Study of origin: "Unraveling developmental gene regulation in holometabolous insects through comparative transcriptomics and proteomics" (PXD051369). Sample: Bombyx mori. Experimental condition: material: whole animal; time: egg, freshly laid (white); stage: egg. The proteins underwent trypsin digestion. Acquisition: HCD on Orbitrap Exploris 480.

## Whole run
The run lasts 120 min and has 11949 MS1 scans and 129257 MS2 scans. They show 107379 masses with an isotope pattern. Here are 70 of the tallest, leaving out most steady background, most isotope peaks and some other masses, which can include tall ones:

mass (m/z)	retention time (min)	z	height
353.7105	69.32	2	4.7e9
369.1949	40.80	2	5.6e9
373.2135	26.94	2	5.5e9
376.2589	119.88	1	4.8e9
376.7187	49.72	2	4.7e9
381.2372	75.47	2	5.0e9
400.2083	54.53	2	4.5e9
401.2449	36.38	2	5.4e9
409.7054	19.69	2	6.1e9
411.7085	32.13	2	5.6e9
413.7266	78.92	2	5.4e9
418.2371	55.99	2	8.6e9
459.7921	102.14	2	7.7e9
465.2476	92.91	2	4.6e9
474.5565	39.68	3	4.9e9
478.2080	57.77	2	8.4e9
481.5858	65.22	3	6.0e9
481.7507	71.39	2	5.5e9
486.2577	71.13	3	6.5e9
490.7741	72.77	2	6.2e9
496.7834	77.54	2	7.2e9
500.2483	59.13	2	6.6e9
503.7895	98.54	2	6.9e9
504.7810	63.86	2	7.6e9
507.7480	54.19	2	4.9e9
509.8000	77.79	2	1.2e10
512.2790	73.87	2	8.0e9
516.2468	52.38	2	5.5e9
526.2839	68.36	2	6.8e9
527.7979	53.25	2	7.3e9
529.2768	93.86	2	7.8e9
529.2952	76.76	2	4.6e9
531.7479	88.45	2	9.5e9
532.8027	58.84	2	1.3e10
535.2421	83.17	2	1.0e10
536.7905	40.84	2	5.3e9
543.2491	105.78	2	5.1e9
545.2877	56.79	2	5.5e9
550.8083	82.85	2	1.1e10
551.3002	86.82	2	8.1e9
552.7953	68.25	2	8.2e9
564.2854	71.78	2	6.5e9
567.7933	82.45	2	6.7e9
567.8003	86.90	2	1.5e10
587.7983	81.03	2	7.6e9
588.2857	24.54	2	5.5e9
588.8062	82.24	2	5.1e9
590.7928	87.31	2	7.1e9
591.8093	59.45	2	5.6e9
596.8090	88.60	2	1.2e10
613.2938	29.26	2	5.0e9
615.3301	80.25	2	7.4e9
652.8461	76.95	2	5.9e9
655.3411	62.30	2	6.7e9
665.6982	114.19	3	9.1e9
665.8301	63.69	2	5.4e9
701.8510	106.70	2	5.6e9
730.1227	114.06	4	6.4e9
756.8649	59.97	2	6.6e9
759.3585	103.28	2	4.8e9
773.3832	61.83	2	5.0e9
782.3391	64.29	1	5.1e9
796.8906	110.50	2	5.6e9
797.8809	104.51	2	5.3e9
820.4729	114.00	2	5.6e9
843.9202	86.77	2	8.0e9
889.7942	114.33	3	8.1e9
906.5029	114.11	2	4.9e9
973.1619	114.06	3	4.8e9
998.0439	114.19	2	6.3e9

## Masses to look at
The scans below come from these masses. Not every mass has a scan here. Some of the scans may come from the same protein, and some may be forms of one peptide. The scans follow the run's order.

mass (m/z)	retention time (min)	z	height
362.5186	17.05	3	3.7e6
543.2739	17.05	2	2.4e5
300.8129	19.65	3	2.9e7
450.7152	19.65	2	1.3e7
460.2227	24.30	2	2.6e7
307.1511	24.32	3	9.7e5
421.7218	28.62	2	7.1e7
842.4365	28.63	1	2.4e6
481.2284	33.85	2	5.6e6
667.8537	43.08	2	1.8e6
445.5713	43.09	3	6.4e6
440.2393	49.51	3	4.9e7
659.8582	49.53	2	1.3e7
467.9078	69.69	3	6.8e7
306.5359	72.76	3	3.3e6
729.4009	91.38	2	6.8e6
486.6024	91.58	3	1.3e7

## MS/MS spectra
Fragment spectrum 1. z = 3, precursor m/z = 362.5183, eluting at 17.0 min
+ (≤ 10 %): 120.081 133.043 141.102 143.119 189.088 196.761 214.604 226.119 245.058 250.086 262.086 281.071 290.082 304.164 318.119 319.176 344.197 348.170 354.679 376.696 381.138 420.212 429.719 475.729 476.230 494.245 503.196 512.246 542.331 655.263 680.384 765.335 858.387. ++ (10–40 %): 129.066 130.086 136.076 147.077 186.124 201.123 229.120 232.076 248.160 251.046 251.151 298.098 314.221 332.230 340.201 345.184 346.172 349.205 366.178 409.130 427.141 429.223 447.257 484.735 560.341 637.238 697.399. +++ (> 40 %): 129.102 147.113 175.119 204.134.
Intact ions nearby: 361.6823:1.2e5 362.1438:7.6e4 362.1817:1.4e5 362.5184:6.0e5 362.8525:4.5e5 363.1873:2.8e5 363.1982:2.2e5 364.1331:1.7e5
Suggested sequence: VEC(cam)HLDKGK, 0.99
What each peak is: 129.102 y1-H2O | 130.086 y1-NH3 | 133.043 imm(C(cam)) | 147.113 y1 | 186.124 y2-H2O | 201.123 a2 | 204.134 y2 | 229.120 b2 | 314.221 y3-H2O | 332.230 y3 | 340.201 y6-H2O++ | 349.205 y6++ | 366.178 internal HLD | 409.130 internal EC(cam)H-H2O | 420.212 y7-H2O++ | 427.141 internal EC(cam)H | 429.223 y7++ | 447.257 y4 | 484.735 y8-H2O++ | 542.331 y5-H2O | 560.341 y5 | 697.399 y6

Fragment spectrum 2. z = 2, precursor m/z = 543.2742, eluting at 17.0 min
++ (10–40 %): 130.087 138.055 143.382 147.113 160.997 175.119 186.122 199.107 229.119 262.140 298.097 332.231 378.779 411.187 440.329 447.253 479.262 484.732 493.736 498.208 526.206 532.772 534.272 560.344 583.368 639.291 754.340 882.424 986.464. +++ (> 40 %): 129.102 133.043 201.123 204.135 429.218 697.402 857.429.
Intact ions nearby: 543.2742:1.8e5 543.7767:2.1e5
The same neutral mass as scan 1, at another charge and at about the same time. Recurring here: scan 1's b2, y1, y2, y3, y4, y5, y6 and y7++.
Suggested sequence: VEC(cam)HLDKGK, 0.99
What each peak is: 129.102 y1-H2O | 130.087 y1-NH3 | 133.043 imm(C(cam)) | 147.113 y1 | 186.122 y2-H2O | 201.123 a2 | 204.135 y2 | 229.119 b2 | 298.097 internal C(cam)H | 332.231 y3 | 429.218 y7++ | 447.253 y4 | 484.732 y8-H2O++ | 493.736 y8++ | 526.206 b4 | 534.272 precursor-H2O++ | 560.344 y5 | 639.291 b5 | 697.402 y6 | 857.429 y7 | 882.424 b7 | 986.464 y8

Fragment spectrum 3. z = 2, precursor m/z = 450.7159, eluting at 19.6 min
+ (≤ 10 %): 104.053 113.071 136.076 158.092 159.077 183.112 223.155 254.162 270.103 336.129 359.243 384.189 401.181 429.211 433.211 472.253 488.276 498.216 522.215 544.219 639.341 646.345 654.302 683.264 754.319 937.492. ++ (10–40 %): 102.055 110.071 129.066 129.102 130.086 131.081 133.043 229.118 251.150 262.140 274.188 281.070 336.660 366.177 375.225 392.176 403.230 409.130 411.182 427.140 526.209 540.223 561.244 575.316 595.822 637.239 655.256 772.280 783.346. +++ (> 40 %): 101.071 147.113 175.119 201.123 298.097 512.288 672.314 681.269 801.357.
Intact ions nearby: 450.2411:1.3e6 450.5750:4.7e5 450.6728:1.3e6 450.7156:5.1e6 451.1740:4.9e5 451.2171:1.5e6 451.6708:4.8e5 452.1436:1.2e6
Against scan 1, this peptide measures about 185.12 Da lighter. Shared peaks include scan 1's b2 and y1. Moved by the same mass, divided by the ion's charge: that scan's y4 to 262.140 (y2 here), y5 to 375.225 (y3 here), y6 to 512.288 (y4 here), y7++ to 336.660 (y5++ here).
Suggested sequence: VEC(cam)HLDK, 0.99
What each peak is: 102.055 imm(E) | 110.071 imm(H) | 129.102 y1-H2O | 130.086 y1-NH3 | 133.043 imm(C(cam)) | 147.113 y1 | 201.123 a2 | 223.155 internal HL-CO | 229.118 b2 | 251.150 internal HL | 262.140 y2 | 270.103 internal C(cam)H-CO | 298.097 internal C(cam)H | 336.660 y5++ | 366.177 internal HLD | 375.225 y3 | 392.176 y6-H2O++ | 401.181 y6++ | 409.130 internal EC(cam)H-H2O | 411.182 internal C(cam)HL | 427.140 internal EC(cam)H | 498.216 a4 | 512.288 y4 | 526.209 b4 | 540.223 internal EC(cam)HL | 654.302 y5-H2O | 672.314 y5 | 754.319 b6 | 783.346 y6-H2O | 801.357 y6
Apparently also in the isolation window: ASPRPHQSEIAR [z=3] - 159.077 b2 | 175.119 y1 | 359.243 y3 | 575.316 y5 | 646.345 b6 | 937.492 y8

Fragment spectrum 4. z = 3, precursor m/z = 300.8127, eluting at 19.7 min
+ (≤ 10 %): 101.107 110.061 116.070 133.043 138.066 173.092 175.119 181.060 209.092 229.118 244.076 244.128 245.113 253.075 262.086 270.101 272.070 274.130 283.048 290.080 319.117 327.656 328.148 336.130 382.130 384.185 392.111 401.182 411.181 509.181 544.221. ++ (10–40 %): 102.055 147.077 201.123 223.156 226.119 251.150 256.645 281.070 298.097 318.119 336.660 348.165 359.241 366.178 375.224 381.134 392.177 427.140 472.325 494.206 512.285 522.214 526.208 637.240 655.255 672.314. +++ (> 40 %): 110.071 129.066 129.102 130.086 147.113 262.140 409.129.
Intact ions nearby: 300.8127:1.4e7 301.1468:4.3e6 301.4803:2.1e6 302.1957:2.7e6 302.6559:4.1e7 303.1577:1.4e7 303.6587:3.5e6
Same neutral mass as scan 3, in a different charge state and at about the same time. Shared peaks include scan 3's b4, y1, y2, y3, y4, y5, y5++ and y6++.
Suggested sequence: VEC(cam)HLDK, 0.99
What each peak is: 101.107 imm(K) | 102.055 imm(E) | 110.071 imm(H) | 129.102 y1-H2O | 130.086 y1-NH3 | 133.043 imm(C(cam)) | 147.113 y1 | 201.123 a2 | 223.156 internal HL-CO | 229.118 b2 | 244.128 y2-H2O | 245.113 y2-NH3 | 251.150 internal HL | 256.645 y4++ | 262.086 internal EC(cam)-CO | 262.140 y2 | 270.101 internal C(cam)H-CO | 272.070 internal EC(cam)-H2O | 290.080 internal EC(cam) | 298.097 internal C(cam)H | 327.656 y5-H2O++ | 328.148 y5-NH3++ | 336.660 y5++ | 366.178 internal HLD | 375.224 y3 | 392.177 y6-H2O++ | 401.182 y6++ | 409.129 internal EC(cam)H-H2O | 411.181 internal C(cam)HL | 427.140 internal EC(cam)H | 512.285 y4 | 526.208 b4 | 672.314 y5

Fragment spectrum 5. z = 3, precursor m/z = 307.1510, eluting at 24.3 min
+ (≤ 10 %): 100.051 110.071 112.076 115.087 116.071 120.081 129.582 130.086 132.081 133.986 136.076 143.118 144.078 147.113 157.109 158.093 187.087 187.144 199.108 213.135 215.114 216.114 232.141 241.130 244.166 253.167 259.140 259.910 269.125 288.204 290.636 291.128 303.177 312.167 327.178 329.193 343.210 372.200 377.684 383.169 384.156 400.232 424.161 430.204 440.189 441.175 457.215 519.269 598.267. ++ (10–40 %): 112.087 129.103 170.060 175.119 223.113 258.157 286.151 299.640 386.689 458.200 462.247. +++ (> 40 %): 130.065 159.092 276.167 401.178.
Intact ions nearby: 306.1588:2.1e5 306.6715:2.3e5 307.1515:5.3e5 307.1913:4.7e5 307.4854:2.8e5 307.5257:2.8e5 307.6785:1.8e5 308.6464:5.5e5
Suggested sequence: REDGWTR, 0.99
What each peak is: 112.087 imm(R-NH3) | 129.582 y2-H2O++ | 157.109 y1-H2O | 158.093 y1-NH3 | 159.092 imm(W) | 175.119 y1 | 223.113 y3-NH3++ | 258.157 a2 | 259.140 y2-NH3 | 269.125 b2-NH3 | 276.167 y2 | 286.151 b2 | 383.169 b3-H2O | 401.178 b3 | 430.204 a4 | 440.189 b4-H2O | 441.175 b4-NH3 | 458.200 b4 | 462.247 y3 | 519.269 y4

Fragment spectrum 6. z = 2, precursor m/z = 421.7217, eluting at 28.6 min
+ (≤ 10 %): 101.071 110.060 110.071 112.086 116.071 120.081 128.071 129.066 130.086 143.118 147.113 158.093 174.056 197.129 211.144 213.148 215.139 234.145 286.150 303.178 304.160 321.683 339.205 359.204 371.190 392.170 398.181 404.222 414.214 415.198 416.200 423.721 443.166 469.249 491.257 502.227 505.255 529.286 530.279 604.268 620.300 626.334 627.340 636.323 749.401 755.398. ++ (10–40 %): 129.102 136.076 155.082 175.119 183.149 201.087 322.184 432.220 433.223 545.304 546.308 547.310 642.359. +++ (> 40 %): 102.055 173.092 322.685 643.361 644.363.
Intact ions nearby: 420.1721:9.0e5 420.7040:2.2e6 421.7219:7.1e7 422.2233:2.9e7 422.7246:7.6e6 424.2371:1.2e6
Suggested sequence: AEPLQER, 0.85 or another sequence or form, 0.15
What each peak is: 101.071 imm(Q) | 102.055 imm(E) | 112.086 imm(R-NH3) | 158.093 y1-NH3 | 173.092 a2 | 175.119 y1 | 201.087 b2 | 286.150 y2-H2O | 304.160 y2 | 321.683 y5++ | 339.205 internal PLQ | 371.190 internal LQE | 414.214 y3-H2O | 415.198 y3-NH3 | 432.220 y3 | 545.304 y4 | 642.359 y5

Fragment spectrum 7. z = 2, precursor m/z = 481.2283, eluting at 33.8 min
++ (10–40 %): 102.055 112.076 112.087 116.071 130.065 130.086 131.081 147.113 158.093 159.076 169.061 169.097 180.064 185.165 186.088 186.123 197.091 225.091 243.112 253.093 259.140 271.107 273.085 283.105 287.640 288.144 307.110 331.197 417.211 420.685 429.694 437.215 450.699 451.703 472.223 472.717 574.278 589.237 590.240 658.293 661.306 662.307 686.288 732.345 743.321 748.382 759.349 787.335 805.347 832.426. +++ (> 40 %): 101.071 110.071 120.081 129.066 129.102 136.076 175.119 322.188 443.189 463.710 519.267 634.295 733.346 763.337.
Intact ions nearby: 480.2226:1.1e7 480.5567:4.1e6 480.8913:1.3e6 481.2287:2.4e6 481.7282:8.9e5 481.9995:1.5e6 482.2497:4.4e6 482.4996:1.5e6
Compared with scan 5, the neutral mass is about 42.01 Da heavier. Recurring here: that scan's y1 and y4. Shifted by that mass: that scan's b3 to 443.189.
Suggested sequence: (ac)-REDGWTR, 0.85 or another sequence or form, 0.15
What each peak is: 102.055 imm(E) | 112.087 imm(R-NH3) | 158.093 y1-NH3 | 175.119 y1 | 259.140 y2-NH3 | 443.189 b3 | 472.223 precursor-H2O++ | 472.717 precursor-NH3++ | 519.267 y4 | 634.295 y5 | 658.293 a5 | 686.288 b5 | 763.337 y6 | 787.335 b6

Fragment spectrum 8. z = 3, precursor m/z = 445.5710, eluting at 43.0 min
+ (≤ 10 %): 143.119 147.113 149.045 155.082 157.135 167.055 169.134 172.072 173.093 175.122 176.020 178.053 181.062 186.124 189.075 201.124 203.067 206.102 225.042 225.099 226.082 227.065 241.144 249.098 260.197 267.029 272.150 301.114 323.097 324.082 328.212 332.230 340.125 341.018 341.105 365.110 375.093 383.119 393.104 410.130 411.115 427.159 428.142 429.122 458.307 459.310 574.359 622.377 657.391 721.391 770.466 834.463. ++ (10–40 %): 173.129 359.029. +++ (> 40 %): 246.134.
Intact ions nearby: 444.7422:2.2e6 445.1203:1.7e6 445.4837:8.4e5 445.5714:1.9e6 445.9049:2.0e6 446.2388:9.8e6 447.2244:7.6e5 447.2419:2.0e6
Suggested sequence: TVGNEIM(ox)IEGKK, 0.90
What each peak is: 147.113 y1 | 173.129 a2 | 201.124 b2 | 332.230 y3 | 574.359 y5 | 657.391 y6-CH4SO | 721.391 y6

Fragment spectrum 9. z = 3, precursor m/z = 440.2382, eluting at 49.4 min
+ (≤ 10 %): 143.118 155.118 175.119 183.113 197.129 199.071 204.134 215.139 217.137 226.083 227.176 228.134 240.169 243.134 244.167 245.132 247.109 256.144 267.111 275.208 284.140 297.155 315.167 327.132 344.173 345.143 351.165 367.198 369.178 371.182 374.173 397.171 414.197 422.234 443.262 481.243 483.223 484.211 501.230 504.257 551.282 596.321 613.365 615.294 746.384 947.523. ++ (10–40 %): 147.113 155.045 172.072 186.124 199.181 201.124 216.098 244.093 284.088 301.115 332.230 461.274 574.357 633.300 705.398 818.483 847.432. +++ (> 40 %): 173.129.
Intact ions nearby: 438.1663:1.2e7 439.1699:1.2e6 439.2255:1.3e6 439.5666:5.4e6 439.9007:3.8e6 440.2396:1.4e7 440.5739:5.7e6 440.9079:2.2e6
Relative to scan 8, the neutral mass is about 16.00 Da lighter. The peaks in common include scan 8's b2, y1, y3 and y5. Moved by the same mass: scan 8's y6 to 705.398.
Suggested sequence: TVGNEIMIEGKK, 0.99
What each peak is: 147.113 y1 | 172.072 internal GN | 173.129 a2 | 183.113 b2-H2O | 186.124 internal GK | 201.124 b2 | 215.139 internal EI-CO | 216.098 internal NE-CO | 217.137 internal IM-CO | 226.083 internal NE-H2O | 243.134 internal EI | 244.093 internal NE | 245.132 internal IM | 275.208 y2 | 297.155 internal EGK-H2O | 301.115 internal GNE | 315.167 internal EGK | 332.230 y3 | 374.173 internal EIM | 414.197 internal GNEI | 443.262 y4-H2O | 461.274 y4 | 483.223 b5-H2O | 501.230 b5 | 551.282 y10-NH3++ | 574.357 y5 | 705.398 y6 | 818.483 y7 | 947.523 y8
Apparently also in the isolation window: IINETIEHYGK [z=3] - 204.134 y2 | 227.176 b2 | 367.198 y3 | 504.257 y4 | 633.300 y5 | 746.384 y6 | 847.432 y7

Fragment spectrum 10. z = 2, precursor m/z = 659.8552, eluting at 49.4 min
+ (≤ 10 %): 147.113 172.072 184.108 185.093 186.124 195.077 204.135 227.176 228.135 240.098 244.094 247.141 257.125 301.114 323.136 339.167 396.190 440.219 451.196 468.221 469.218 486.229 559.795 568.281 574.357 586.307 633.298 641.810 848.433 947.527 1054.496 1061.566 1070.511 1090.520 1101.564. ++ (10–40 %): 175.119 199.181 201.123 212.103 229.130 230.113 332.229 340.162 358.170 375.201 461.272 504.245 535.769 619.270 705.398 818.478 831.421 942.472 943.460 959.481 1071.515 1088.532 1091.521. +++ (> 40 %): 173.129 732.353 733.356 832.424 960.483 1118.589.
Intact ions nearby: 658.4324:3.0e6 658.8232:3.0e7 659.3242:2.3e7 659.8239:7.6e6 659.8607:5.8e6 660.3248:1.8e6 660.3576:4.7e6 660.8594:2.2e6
Same neutral mass as scan 9, in a different charge state and at about the same time. Shared peaks include scan 9's b2, y1, y3, y4, y5, y6, y7 and y8.
Suggested sequence: TVGNEIMIEGKK, 0.98
What each peak is: 147.113 y1 | 173.129 a2 | 201.123 b2 | 301.114 internal GNE | 332.229 y3 | 461.272 y4 | 559.795 y10++ | 574.357 y5 | 705.398 y6 | 818.478 y7 | 947.527 y8 | 1061.566 y9 | 1101.564 y10-NH3 | 1118.589 y10
Apparently also in the isolation window: GATQQVIDEAER [z=2] - 175.119 y1 | 230.113 b3 | 358.170 b4 | 375.201 y3 | 486.229 b5 | 504.245 y4 | 619.270 y5 | 732.353 y6 | 831.421 y7 | 959.481 y8

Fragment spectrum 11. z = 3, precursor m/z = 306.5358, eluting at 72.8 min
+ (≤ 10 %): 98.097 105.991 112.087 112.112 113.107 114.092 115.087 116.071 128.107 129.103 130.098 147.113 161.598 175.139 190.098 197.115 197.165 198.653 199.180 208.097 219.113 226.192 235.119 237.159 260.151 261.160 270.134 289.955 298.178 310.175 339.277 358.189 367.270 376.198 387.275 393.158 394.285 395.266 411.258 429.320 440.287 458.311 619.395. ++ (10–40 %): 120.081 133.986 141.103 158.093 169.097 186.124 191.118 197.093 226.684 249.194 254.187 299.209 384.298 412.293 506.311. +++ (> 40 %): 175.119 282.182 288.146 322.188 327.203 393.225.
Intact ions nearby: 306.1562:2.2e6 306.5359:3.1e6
Suggested sequence: LK(cam)LIAFR, 0.60 or (cam)-LKLIAFR, 0.10 or another sequence or form, 0.30
Positional isomers that this scan does not fully resolve.
What each peak is for the first candidate: 112.087 imm(R-NH3) | 120.081 imm(F) | 141.103 b2-H2O++ | 158.093 y1-NH3 | 161.598 y2++ | 175.119 y1 | 191.118 internal AF-CO | 197.115 y3++ | 219.113 internal AF | 254.187 b4-H2O++ | 282.182 b2-NH3 | 299.209 b2 | 322.188 y2 | 376.198 y3-NH3 | 384.298 a3 | 393.225 y3 | 394.285 b3-H2O | 395.266 b3-NH3 | 412.293 b3 | 506.311 y4 | 619.395 y5

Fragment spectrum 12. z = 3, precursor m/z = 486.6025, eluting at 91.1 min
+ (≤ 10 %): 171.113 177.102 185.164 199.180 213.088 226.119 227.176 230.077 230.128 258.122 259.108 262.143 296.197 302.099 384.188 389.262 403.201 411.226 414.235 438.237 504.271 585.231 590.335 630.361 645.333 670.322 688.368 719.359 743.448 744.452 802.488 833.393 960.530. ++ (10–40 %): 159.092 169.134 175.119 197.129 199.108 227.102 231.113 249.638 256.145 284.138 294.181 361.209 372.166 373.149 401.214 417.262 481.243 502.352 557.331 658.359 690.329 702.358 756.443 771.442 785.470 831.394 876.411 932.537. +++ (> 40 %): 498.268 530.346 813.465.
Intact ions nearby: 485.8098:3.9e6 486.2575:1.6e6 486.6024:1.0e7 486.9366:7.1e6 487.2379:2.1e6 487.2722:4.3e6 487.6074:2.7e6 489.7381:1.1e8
Suggested sequence: RFLLPEGFPPER, 0.99
What each peak is: 175.119 y1 | 199.108 internal PE-CO | 199.180 internal LL-CO | 227.102 internal PE | 227.176 internal LL | 249.638 y4++ | 384.188 y3-NH3 | 401.214 y3 | 417.262 b3 | 481.243 y4-NH3 | 498.268 y4 | 502.352 a4 | 530.346 b4 | 645.333 y5 | 702.358 y6 | 756.443 b6 | 785.470 a7 | 813.465 b7 | 831.394 y7 | 932.537 a8 | 960.530 b8

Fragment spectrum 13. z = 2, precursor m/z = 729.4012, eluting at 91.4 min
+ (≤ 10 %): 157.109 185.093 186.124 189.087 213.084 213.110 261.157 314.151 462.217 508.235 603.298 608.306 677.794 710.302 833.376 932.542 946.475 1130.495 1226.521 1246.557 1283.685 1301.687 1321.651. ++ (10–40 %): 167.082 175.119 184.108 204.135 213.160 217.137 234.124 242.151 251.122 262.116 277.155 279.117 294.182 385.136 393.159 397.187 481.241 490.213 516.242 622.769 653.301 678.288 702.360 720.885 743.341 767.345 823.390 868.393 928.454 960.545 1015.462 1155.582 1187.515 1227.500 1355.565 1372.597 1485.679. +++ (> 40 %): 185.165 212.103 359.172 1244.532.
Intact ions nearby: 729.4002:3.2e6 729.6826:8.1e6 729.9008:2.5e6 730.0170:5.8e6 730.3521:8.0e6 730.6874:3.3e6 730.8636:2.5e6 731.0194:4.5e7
Suggested sequence: RFLLPEGFPPER, 0.90
What each peak is: 157.109 y1-H2O | 175.119 y1 | 481.241 y4-NH3 | 702.360 y6 | 720.885 precursor-NH3++ | 928.454 y8 | 1283.685 b11 | 1301.687 y11

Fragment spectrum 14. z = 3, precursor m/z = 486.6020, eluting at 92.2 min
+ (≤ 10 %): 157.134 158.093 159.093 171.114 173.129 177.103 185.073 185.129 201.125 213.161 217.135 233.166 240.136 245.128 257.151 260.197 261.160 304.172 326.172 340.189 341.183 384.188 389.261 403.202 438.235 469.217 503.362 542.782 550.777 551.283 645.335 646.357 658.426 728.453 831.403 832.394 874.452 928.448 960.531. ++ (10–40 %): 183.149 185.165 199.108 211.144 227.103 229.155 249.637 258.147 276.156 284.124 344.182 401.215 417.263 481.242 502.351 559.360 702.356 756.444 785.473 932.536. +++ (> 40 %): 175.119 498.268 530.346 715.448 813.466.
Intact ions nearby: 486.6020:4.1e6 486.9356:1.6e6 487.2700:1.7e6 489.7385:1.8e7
Same precursor as scan 12. Recurring here: scan 12's b8, y1, y3, y4, y4++, y5, y6 and y7.
Suggested sequence: RFLLPEGFPPER, 0.99
What each peak is: 158.093 y1-NH3 | 175.119 y1 | 183.149 internal LP-CO | 199.108 internal PE-CO | 211.144 internal LP | 217.135 internal FP-CO | 227.103 internal PE | 233.166 internal FL-CO | 245.128 internal FP | 249.637 y4++ | 261.160 internal FL | 284.124 internal PEG | 340.189 internal LPE | 384.188 y3-NH3 | 389.261 a3 | 401.215 y3 | 417.263 b3 | 481.242 y4-NH3 | 498.268 y4 | 502.351 a4 | 530.346 b4 | 645.335 y5 | 702.356 y6 | 756.444 b6 | 785.473 a7 | 813.466 b7 | 831.403 y7 | 928.448 y8 | 932.536 a8 | 960.531 b8

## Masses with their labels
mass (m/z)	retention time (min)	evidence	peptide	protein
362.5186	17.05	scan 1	VEC(cam)HLDKGK	SHSP domain-containing protein (A0A8R1XGB9)
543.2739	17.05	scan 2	VEC(cam)HLDKGK	SHSP domain-containing protein (A0A8R1XGB9)
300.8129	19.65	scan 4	VEC(cam)HLDK	SHSP domain-containing protein (A0A8R1XGB9)
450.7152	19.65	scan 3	VEC(cam)HLDK	SHSP domain-containing protein (A0A8R1XGB9)
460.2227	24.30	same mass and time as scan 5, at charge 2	REDGWTR	SHSP domain-containing protein (A0A8R1XGB9)
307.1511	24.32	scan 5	REDGWTR	SHSP domain-containing protein (A0A8R1XGB9)
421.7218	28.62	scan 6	AEPLQER	SHSP domain-containing protein (A0A8R1XGB9)
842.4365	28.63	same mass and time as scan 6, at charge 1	AEPLQER	SHSP domain-containing protein (A0A8R1XGB9)
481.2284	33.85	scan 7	(ac)-REDGWTR	SHSP domain-containing protein (A0A8R1XGB9)
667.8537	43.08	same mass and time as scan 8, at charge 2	TVGNEIM(ox)IEGKK	SHSP domain-containing protein (A0A8R1XGB9)
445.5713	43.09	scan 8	TVGNEIM(ox)IEGKK	SHSP domain-containing protein (A0A8R1XGB9)
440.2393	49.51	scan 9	TVGNEIMIEGKK	SHSP domain-containing protein (A0A8R1XGB9)
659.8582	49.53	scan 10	TVGNEIMIEGKK	SHSP domain-containing protein (A0A8R1XGB9)
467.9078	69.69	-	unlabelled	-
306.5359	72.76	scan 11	LK(cam)LIAFR (uncertain)	SHSP domain-containing protein (A0A8R1XGB9), if the peptide is right
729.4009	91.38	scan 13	RFLLPEGFPPER	SHSP domain-containing protein (A0A8R1XGB9)
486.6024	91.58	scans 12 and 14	RFLLPEGFPPER	SHSP domain-containing protein (A0A8R1XGB9)

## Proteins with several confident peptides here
- Scans 1, 2, 3, 4, 5, 6, 7, 8, 9, 10, 12, 13 and 14: 6 peptides of SHSP domain-containing protein (101741436, A0A8R1XGB9). These scans cover residues 91-102, 106-112, 118-138 and 146-152 of its 167 residues. Scan 11 may belong here too.